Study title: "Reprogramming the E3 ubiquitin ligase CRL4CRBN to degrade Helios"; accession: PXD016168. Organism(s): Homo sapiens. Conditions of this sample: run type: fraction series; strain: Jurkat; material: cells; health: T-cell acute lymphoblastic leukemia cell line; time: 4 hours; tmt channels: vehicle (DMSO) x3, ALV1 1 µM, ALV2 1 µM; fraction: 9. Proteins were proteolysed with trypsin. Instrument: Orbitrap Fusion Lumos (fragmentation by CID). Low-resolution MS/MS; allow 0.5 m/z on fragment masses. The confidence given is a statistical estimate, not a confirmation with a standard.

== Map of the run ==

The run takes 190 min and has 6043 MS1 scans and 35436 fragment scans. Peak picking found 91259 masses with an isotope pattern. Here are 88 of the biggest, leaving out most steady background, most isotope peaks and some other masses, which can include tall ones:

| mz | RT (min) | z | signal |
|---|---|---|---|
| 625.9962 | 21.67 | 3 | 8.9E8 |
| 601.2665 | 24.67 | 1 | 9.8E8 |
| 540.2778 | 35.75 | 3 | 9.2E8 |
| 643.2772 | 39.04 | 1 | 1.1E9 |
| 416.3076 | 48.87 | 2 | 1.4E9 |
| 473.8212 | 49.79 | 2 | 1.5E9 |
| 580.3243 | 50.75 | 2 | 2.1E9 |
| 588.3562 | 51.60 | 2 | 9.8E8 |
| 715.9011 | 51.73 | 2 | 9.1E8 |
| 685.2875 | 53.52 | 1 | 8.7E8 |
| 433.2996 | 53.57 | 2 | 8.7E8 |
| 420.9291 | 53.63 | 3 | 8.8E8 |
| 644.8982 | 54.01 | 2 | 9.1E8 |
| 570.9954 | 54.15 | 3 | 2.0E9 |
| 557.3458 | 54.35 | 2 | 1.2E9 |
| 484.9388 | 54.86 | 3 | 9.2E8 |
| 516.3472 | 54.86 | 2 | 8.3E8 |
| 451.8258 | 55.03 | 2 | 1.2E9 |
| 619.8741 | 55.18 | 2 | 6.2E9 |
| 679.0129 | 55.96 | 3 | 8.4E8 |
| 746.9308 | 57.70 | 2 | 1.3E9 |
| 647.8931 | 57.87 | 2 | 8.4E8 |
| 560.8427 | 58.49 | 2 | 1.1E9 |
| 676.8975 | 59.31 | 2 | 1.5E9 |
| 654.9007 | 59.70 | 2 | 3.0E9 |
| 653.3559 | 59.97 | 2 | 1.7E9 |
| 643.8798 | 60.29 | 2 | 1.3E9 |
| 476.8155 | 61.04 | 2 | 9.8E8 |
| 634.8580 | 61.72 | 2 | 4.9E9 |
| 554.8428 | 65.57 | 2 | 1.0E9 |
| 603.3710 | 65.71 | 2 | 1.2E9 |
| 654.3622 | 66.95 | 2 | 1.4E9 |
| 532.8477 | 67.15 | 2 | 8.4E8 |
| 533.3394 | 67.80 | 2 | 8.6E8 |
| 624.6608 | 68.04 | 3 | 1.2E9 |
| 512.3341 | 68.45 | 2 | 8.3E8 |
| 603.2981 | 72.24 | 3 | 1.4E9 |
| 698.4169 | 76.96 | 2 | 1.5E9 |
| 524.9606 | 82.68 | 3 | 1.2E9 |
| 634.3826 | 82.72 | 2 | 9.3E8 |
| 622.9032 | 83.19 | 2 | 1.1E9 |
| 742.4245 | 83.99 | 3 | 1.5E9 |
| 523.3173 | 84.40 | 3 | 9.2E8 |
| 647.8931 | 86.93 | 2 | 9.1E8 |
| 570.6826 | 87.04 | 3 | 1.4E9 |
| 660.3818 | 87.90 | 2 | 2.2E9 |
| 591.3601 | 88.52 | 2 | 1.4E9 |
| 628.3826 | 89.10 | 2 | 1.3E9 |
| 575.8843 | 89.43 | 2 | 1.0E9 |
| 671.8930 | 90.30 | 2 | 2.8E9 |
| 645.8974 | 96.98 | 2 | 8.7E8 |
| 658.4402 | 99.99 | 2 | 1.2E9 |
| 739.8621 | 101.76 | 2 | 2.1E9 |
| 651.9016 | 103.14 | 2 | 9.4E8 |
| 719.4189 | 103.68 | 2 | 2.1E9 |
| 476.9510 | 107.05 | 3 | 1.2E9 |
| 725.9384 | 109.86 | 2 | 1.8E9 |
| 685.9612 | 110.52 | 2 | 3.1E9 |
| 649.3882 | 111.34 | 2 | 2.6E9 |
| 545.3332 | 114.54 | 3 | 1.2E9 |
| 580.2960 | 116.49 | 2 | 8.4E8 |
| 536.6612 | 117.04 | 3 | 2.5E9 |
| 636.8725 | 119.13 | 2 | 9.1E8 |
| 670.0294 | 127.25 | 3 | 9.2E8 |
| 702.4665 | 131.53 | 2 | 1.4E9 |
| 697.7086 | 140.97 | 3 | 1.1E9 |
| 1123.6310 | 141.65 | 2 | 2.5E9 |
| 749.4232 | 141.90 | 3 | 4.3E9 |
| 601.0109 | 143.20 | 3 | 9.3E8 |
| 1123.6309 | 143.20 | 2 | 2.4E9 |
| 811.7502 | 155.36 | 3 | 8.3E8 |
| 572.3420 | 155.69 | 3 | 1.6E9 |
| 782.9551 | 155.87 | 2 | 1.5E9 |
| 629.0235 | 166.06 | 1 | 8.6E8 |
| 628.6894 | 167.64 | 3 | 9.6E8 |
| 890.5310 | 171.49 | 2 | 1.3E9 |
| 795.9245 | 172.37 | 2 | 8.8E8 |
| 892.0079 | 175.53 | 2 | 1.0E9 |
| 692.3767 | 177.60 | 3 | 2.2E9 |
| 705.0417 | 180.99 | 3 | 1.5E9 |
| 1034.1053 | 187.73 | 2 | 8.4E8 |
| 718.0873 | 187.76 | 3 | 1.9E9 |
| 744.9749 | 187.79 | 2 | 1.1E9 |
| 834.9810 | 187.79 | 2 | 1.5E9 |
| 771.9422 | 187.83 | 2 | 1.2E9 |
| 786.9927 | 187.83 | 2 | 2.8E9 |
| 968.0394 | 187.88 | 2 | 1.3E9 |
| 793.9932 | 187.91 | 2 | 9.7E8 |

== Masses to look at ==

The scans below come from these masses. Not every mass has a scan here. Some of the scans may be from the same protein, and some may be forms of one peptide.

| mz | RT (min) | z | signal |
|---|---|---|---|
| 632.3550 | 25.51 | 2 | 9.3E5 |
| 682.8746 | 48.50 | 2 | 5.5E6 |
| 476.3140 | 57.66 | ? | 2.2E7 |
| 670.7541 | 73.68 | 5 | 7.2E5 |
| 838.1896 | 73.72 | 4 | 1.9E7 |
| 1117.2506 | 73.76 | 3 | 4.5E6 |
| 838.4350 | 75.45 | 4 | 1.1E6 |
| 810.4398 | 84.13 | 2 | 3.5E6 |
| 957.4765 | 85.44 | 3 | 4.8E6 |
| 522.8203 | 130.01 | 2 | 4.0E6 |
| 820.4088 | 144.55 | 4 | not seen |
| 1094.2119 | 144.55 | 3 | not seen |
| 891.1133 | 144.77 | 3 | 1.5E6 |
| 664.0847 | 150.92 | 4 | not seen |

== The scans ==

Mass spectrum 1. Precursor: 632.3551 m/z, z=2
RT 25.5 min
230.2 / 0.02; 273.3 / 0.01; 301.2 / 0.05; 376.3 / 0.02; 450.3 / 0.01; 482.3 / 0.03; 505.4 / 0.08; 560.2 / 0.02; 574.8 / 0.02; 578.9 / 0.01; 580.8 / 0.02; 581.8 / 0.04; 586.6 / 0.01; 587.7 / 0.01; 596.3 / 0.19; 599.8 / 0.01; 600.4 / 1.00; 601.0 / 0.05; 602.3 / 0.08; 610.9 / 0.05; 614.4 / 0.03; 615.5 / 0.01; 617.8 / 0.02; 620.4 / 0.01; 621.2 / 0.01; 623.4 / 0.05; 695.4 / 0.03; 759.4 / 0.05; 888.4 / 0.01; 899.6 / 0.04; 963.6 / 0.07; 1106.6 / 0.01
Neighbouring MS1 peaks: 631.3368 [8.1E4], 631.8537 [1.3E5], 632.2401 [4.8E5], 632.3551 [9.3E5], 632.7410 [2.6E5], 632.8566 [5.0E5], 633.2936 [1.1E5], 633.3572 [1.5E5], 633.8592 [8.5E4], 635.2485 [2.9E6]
Fragment matches:
301.2 → b1
376.3 → y1
482.3 → y6(2+)
505.4 → y2
602.3 → y3-18
620.4 → y3
623.4 → parent-18(2+)
759.4 → b5
888.4 → b6
963.6 → y6
Sequence: (+229.16)-APM(+15.99)VDEK(+229.16), probability 99%
From: Metal cation symporter ZIP14 (SLC39A14, Q15043)

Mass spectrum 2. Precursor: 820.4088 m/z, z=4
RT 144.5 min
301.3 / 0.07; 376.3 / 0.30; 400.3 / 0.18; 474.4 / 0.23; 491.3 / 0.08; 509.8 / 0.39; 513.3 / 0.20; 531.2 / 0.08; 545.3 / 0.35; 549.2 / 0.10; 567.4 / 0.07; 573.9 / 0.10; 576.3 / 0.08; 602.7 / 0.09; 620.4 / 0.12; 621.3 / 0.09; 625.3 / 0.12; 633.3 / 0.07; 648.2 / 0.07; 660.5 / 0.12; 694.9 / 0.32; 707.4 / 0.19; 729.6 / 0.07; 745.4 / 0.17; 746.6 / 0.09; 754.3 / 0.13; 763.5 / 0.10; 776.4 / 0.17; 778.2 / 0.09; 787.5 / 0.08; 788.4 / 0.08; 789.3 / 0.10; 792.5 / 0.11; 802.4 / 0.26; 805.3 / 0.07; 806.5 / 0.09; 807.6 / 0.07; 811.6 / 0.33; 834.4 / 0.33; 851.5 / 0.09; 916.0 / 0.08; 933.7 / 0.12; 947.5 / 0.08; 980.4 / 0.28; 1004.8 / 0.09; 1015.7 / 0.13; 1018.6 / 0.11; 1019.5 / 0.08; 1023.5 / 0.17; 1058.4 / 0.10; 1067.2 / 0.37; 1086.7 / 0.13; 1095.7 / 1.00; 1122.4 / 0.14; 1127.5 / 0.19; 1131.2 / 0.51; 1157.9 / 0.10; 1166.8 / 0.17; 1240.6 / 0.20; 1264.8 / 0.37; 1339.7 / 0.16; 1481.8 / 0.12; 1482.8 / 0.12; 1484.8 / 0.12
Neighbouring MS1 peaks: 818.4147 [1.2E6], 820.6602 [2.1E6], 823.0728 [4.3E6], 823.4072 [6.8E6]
Fragment matches:
474.4 → b7(2+)
509.8 → b8(2+)
545.3 → b9(2+)
745.4 → b5-18
746.6 → b5-18+i
763.5 → b5
778.2 → y21(3+)
789.3 → b14(2+)
834.4 → b6
851.5 → y14(2+)
916.0 → y15(2+)
947.5 → b7
980.4 → y16(2+)
1018.6 → b8
1019.5 → b8+i
1023.5 → y17(2+)
1067.2 → y18(2+)
1086.7 → y19-18(2+)
1095.7 → y19(2+)
1127.5 → b20(2+)
1131.2 → y20(2+)
1166.8 → y21(2+)
1484.8 → y12-17
Sequence: (+229.16)-ETDTSALAAGSSQEVTYAQLDHWALTQR, probability 90%
From: Leukocyte-associated immunoglobulin-like receptor 1 (LAIR1, Q6GTX8)

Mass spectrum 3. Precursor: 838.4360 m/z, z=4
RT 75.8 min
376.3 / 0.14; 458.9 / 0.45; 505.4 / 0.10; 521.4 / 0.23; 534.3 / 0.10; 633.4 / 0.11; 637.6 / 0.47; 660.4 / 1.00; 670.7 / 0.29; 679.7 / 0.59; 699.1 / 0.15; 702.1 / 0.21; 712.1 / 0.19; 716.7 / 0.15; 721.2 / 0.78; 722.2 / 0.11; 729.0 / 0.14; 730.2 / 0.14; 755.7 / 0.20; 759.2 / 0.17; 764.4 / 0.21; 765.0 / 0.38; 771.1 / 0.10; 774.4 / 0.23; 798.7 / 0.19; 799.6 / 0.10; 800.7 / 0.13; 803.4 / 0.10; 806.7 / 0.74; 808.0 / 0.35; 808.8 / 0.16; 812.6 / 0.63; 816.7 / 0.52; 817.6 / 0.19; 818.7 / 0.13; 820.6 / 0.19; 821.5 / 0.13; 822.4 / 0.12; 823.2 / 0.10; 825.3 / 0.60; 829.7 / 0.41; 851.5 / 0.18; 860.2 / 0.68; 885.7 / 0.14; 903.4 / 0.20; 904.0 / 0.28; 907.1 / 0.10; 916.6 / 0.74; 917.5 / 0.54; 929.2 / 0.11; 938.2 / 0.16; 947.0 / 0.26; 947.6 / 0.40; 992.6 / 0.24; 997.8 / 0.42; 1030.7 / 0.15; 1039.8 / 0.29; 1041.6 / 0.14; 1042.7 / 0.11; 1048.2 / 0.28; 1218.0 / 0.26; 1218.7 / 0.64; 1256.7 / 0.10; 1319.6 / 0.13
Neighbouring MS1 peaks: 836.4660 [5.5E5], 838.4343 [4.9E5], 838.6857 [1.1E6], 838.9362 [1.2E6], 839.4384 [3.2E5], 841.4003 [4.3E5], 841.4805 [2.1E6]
Fragment matches:
376.3 → y1
458.9 → y6(2+)
505.4 → y2
633.4 → y3
637.6 → y7(2+)
699.1 → y15(3+)
702.1 → y8(2+)
771.1 → y17(3+)
798.7 → b5
799.6 → b5+i
808.0 → b13-18(2+) or y18-18(3+)
816.7 → y10(2+) or b13(2+)
860.2 → y11(2+) or b14(2+)
903.4 → y12(2+)
916.6 → y6
947.0 → y13(2+)
997.8 → y14(2+)
1030.7 → b17-18(2+)
1039.8 → b17(2+) or y15-17(2+)
1041.6 → b7
1042.7 → b7+i
1048.2 → y15(2+)
1218.0 → b18(2+)
1256.7 → b9
Sequence: (+229.16)-IINLDNESQTTSSSNN(+0.98)EK(+229.16)PGEQEK(+229.16), probability 60%; alternatively (+229.16)-IINLDNESQTTSSSN(+0.98)NEK(+229.16)PGEQEK(+229.16), probability 35%
From: WD repeat-containing protein 48 (WDR48, Q8TAF3)

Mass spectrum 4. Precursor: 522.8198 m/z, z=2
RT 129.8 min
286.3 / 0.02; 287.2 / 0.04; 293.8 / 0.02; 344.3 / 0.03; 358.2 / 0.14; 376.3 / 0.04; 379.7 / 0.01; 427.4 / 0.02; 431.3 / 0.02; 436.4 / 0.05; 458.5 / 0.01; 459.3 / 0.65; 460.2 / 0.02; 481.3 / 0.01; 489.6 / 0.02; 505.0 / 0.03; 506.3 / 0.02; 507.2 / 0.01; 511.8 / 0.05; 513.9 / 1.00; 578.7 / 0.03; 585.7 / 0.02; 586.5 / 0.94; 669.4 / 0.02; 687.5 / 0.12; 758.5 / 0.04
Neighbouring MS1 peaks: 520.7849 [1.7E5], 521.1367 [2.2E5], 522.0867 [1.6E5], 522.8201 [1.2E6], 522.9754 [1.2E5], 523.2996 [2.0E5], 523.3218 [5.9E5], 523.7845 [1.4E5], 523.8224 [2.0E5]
Fragment matches:
287.2 → b2
344.3 → y4(2+)
358.2 → b3
376.3 → y1
431.3 → a4
436.4 → y6(2+)
459.3 → b4
460.2 → b4+i
513.9 → parent-18(2+)
586.5 → y3
669.4 → b6
687.5 → y4
758.5 → y5
Sequence: (+42.01)-MIATPLK(+229.16), probability 99%
From: Mis18-binding protein 1 (MIS18BP1, Q6P0N0)

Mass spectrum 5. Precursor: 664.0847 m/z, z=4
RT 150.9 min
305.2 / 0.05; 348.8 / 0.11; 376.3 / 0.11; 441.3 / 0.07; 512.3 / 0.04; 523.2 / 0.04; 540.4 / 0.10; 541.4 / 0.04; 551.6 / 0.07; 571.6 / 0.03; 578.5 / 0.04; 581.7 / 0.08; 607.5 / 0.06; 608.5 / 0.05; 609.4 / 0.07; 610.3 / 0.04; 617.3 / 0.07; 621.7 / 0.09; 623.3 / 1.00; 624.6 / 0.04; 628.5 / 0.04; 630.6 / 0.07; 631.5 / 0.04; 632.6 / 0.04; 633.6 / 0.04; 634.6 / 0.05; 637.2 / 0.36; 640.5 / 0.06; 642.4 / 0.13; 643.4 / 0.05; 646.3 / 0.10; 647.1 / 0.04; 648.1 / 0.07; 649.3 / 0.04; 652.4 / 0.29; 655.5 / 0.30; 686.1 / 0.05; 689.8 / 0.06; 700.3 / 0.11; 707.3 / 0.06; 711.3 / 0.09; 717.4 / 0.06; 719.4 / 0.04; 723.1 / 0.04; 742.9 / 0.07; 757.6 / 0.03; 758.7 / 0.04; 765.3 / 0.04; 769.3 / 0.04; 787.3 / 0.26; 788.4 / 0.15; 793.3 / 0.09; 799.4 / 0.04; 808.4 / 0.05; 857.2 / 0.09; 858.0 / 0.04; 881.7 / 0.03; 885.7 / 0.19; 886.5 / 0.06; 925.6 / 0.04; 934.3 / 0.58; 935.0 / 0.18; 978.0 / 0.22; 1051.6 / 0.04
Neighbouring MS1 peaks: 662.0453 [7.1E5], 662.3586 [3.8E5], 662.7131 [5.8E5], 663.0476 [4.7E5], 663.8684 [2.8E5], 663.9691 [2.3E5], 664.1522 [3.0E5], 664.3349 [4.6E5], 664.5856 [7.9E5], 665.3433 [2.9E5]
Fragment matches:
441.3 → b2
512.3 → a3
540.4 → b3
541.4 → b3+i
623.3 → y18(3+)
642.4 → b11(2+)
652.4 → y6
686.1 → y12(2+)
700.3 → b4
711.3 → b12(2+) or b18(3+)
765.3 → y7
787.3 → b5
788.4 → b5+i
793.3 → y14(2+)
857.2 → y16(2+)
885.7 → y17(2+)
934.3 → y18(2+)
Sequence: (+229.16)-D(-18.01)NVC(+57.02)SPGGATIHALHFLESGGFR, probability 85%; alternatively none of these, probability 15%
From: Pyrroline-5-carboxylate reductase 2 (PYCR2, Q96C36)

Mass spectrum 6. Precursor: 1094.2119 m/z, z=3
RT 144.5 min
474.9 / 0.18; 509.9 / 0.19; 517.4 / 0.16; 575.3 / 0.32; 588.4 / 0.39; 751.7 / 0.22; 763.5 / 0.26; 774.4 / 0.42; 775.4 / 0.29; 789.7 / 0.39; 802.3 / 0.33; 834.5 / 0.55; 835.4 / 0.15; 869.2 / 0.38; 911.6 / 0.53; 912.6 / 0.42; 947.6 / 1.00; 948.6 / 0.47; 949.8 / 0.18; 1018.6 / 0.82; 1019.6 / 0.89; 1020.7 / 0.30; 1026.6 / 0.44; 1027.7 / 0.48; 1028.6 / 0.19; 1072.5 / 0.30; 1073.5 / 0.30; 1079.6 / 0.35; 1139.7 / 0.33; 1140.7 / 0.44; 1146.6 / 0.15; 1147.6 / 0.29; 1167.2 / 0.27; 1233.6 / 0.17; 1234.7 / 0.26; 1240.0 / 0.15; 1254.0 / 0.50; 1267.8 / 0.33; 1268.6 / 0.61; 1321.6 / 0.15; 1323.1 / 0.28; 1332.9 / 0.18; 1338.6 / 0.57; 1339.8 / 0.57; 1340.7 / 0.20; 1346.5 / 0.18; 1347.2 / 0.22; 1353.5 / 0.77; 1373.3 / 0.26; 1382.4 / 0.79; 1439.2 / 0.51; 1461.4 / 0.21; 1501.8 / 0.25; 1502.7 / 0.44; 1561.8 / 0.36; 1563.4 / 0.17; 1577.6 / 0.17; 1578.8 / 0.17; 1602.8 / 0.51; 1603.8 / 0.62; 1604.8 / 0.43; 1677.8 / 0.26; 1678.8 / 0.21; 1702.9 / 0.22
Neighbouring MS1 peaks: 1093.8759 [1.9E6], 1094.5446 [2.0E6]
Fragment matches:
509.9 → b8(2+)
517.4 → y4
575.3 → b3
588.4 → y5
751.7 → y12(2+)
763.5 → b5
774.4 → y6
789.7 → b14(2+)
834.5 → b6
835.4 → b6+i
911.6 → y7
947.6 → b7
948.6 → b7+i
1018.6 → b8
1026.6 → y8
1139.7 → y9
1146.6 → b10
1233.6 → b11
1267.8 → y10
1338.6 → y11
1339.8 → y11+i
1346.5 → b23(2+)
1501.8 → y12
1602.8 → y13
1603.8 → y13+i
Sequence: (+229.16)-ETDTSALAAGSSQEVTYAQLDHWALTQR selected as M+2, probability 60%; alternatively (+229.16)-ETDTSALAAGSSQ(+0.98)EVTYAQLDHWALTQR selected as M+1, probability 20%; alternatively (+229.16)-ETDTSALAAGSSQEVTYAQ(+0.98)LDHWALTQR selected as M+1, probability 15%
From: Leukocyte-associated immunoglobulin-like receptor 1 (LAIR1, Q6GTX8)

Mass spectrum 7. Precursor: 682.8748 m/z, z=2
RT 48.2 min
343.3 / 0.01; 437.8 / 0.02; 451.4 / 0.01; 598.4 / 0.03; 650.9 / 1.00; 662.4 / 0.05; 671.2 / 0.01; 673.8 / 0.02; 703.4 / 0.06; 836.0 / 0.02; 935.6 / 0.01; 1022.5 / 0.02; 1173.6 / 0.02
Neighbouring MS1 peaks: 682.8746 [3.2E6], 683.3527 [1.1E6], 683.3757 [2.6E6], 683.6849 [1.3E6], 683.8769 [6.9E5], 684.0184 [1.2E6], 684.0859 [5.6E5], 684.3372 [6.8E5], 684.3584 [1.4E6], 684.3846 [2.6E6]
Fragment matches:
343.3 → b1
662.4 → y5
673.8 → parent-18(2+)
703.4 → b5
1022.5 → y9
Sequence: (+229.16)-LSASDM(+15.99)LQVR, probability 90%
From: WD repeat-containing protein 48 (WDR48, Q8TAF3)

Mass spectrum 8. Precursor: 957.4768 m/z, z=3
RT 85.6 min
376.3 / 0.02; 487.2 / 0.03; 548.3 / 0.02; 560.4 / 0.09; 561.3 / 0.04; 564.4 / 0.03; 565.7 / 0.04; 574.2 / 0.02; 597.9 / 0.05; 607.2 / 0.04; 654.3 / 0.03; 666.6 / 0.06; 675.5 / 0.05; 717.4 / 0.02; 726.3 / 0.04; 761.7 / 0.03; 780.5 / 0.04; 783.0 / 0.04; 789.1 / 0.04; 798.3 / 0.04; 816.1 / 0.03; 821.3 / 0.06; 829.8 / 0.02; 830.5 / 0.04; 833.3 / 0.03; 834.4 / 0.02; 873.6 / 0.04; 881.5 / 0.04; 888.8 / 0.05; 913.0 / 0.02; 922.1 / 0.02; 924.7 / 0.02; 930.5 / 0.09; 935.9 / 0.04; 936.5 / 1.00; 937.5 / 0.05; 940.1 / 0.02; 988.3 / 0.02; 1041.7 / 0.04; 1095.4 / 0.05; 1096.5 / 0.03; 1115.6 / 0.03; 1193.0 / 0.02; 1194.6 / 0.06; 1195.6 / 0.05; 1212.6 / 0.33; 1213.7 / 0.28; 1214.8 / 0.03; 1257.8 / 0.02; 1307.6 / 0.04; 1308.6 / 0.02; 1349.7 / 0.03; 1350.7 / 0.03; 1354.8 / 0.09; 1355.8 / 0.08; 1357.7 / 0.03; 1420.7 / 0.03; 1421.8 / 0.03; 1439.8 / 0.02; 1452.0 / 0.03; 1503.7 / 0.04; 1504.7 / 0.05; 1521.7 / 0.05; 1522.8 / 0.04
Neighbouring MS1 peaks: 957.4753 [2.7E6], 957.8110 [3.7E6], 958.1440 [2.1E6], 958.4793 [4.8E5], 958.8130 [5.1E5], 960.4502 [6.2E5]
Fragment matches:
376.3 → y1
487.2 → b3
564.4 → y3
574.2 → b4
654.3 → b11(2+)
780.5 → y5
833.3 → b7
881.5 → y6
1095.4 → b9
1096.5 → b9+i
1115.6 → y8
1212.6 → y9
1213.7 → y9+i
1307.6 → b11
1308.6 → b11+i
1349.7 → y10
1350.7 → y10+i
1420.7 → b12
1421.8 → b12+i
1503.7 → b13-18
1521.7 → b13
1522.8 → b13+i
Sequence: (+229.16)-GAESSGDM(+15.99)DVLLTHPSFTSESTK(+229.16), probability 99%
From: DNA polymerase beta (POLB, P06746)

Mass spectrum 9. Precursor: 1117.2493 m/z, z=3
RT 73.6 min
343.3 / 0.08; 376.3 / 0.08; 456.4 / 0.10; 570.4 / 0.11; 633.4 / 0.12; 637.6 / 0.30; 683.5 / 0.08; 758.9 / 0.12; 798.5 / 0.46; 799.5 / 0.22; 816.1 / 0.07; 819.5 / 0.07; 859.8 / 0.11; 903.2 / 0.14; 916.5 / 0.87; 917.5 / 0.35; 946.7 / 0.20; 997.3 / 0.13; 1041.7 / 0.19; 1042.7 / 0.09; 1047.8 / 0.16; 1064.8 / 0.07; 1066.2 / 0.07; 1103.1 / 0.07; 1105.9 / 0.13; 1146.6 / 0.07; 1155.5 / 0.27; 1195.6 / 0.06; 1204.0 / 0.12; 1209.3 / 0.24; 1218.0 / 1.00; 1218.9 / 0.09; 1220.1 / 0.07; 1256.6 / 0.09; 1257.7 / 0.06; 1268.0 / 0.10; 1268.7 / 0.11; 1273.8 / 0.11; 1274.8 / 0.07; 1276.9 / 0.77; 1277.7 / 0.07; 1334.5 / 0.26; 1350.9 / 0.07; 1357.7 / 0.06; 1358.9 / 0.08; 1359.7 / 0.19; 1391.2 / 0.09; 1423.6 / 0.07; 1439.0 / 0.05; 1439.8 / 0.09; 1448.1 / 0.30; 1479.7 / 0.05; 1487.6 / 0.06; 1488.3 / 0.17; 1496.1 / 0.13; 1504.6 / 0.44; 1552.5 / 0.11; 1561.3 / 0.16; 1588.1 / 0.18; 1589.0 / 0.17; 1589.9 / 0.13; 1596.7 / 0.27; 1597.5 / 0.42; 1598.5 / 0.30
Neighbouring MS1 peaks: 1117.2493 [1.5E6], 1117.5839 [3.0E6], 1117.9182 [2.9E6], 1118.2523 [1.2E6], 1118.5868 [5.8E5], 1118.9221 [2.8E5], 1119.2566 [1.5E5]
Fragment matches:
343.3 → b1
376.3 → y1
456.4 → b2
570.4 → b3
633.4 → y3
637.6 → y7(2+)
683.5 → b4
758.9 → y9(2+)
798.5 → b5
799.5 → b5+i
816.1 → y10(2+)
819.5 → y5
903.2 → y12(2+)
916.5 → y6
946.7 → y13(2+)
997.3 → y14(2+)
1041.7 → b7
1042.7 → b7+i
1047.8 → y15(2+)
1155.5 → y17(2+)
1218.0 → b18(2+)
1256.6 → b9
1257.7 → b9+i
1273.8 → y7
1274.8 → y7+i
1276.9 → y19(2+)
1334.5 → y20(2+)
1357.7 → b10
1423.6 → b22(2+)
1448.1 → y22(2+)
1487.6 → b23(2+)
1504.6 → y23(2+)
Sequence: (+229.16)-IINLDNESQTTSSSNNEK(+229.16)PGEQEK(+229.16), probability 99%
From: WD repeat-containing protein 48 (WDR48, Q8TAF3)

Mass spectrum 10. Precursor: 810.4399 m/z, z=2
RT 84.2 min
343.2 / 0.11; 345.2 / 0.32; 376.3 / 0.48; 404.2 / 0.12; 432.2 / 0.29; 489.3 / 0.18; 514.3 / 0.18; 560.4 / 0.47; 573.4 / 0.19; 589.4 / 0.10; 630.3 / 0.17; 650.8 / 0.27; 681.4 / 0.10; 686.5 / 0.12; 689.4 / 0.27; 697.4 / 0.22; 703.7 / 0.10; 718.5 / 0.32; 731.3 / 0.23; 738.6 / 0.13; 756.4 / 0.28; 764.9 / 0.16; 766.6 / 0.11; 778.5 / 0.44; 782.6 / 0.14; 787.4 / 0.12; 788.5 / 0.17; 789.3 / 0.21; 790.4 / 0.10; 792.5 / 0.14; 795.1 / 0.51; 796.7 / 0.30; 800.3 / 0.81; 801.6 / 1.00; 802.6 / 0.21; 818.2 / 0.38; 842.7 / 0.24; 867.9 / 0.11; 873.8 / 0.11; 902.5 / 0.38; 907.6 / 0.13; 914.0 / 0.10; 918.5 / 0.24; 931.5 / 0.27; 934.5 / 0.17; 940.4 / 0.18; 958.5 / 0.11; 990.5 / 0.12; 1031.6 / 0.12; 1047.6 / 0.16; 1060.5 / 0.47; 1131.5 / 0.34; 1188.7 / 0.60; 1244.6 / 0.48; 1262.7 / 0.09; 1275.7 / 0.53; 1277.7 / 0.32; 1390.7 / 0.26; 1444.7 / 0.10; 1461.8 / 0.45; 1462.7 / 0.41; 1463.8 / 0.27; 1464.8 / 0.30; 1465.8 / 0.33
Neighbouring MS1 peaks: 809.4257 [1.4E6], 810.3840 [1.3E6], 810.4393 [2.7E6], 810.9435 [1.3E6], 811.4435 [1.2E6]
Fragment matches:
345.2 → b1
376.3 → y1
404.2 → a2
432.2 → b2
489.3 → y2
560.4 → y3
689.4 → y4 or b4
801.6 → parent-18(2+)
818.2 → b5
931.5 → y6
1060.5 → b7
1131.5 → b8
1188.7 → y8
1244.6 → b9
1275.7 → y9
Sequence: (+229.16)-DSPC(+57.02)Q(+0.98)LEALK(+229.16), probability 95%
From: Ribonuclease inhibitor (RNH1, P13489)

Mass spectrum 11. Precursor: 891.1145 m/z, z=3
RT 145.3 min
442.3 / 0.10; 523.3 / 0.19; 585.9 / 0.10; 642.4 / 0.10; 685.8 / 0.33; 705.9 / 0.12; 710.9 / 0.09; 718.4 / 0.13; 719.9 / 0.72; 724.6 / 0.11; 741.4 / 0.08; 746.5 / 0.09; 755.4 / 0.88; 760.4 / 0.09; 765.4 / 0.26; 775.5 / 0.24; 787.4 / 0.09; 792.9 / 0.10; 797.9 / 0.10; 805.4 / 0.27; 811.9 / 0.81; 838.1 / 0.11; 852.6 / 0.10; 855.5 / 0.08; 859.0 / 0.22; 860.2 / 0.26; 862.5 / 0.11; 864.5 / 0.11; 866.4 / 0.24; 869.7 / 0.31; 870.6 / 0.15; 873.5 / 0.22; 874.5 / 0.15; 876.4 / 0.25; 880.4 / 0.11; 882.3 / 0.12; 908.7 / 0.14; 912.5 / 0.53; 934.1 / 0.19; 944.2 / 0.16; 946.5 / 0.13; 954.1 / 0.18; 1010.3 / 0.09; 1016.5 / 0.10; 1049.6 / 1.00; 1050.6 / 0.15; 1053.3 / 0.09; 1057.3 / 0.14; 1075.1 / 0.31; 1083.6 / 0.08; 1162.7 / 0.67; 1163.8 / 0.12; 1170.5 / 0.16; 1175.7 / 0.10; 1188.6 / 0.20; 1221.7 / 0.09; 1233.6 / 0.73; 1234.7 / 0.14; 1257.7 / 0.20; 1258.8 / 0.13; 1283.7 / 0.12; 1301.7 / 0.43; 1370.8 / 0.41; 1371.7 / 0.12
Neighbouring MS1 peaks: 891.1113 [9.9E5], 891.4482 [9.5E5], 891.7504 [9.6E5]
Against scan 5, this peptide measures about 18.01 Da heavier. The peaks in common include that scan's y7, y12(2+), y14(2+) and y18(2+). Moved by the same mass: scan 5's b4 to 718.4, b5 to 805.4.
Fragment matches:
442.3 → b2-17
523.3 → y5
642.4 → b11-18(2+)
685.8 → y12(2+)
710.9 → b12-18(2+)
718.4 → b4
719.9 → b12(2+)
755.4 → b13(2+)
765.4 → y7
787.4 → b5-18
792.9 → y14(2+)
805.4 → b5
811.9 → b14(2+)
912.5 → y8
934.1 → y18(2+)
954.1 → b16(2+)
1016.5 → b8
1049.6 → y9
1050.6 → y9+i
1075.1 → b18(2+)
1162.7 → y10
1163.8 → y10+i
1170.5 → b10-18
1175.7 → b21(2+)
1188.6 → b10
1233.6 → y11
1234.7 → y11+i
1283.7 → b11-18
1301.7 → b11
1370.8 → y12
1371.7 → y12+i
Sequence: (+229.16)-DNVC(+57.02)SPGGATIHALHFLESGGFR, probability 99%
From: Pyrroline-5-carboxylate reductase 2 (PYCR2, Q96C36)

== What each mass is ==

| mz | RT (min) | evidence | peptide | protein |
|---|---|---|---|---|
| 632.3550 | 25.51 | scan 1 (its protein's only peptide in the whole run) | (+229.16)-APM(+15.99)VDEK(+229.16) | SLC39A14 (rests on one peptide) |
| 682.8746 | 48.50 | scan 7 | (+229.16)-LSASDM(+15.99)LQVR | WDR48 |
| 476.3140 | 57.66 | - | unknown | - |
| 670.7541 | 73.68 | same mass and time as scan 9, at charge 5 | (+229.16)-IINLDNESQTTSSSNNEK(+229.16)PGEQEK(+229.16) | WDR48 |
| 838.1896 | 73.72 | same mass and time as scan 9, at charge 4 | (+229.16)-IINLDNESQTTSSSNNEK(+229.16)PGEQEK(+229.16) | WDR48 |
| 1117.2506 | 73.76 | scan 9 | (+229.16)-IINLDNESQTTSSSNNEK(+229.16)PGEQEK(+229.16) | WDR48 |
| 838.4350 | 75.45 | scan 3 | (+229.16)-IINLDNESQTTSSSNN(+0.98)EK(+229.16)PGEQEK(+229.16) (site uncertain) | WDR48 |
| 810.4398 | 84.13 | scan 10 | (+229.16)-DSPC(+57.02)Q(+0.98)LEALK(+229.16) | RNH1 |
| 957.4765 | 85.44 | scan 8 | (+229.16)-GAESSGDM(+15.99)DVLLTHPSFTSESTK(+229.16) | POLB |
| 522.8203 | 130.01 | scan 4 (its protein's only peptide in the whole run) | (+42.01)-MIATPLK(+229.16) | MIS18BP1 (rests on one peptide) |
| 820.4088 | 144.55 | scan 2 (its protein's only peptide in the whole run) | (+229.16)-ETDTSALAAGSSQEVTYAQLDHWALTQR | LAIR1 (rests on one peptide) |
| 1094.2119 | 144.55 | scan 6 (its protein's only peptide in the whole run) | (+229.16)-ETDTSALAAGSSQEVTYAQLDHWALTQR selected as M+2 (uncertain) | LAIR1 (rests on one peptide) |
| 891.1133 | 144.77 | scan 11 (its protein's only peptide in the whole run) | (+229.16)-DNVC(+57.02)SPGGATIHALHFLESGGFR | PYCR2 (rests on one peptide) |
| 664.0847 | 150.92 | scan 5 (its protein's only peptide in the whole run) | (+229.16)-D(-18.01)NVC(+57.02)SPGGATIHALHFLESGGFR | PYCR2 (rests on one peptide) |

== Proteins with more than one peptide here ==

- Scans 3, 7 and 9: 2 peptides of WD repeat-containing protein 48 (WDR48, Q8TAF3). These scans cover residues 585-594 and 604-627 of its 677 residues.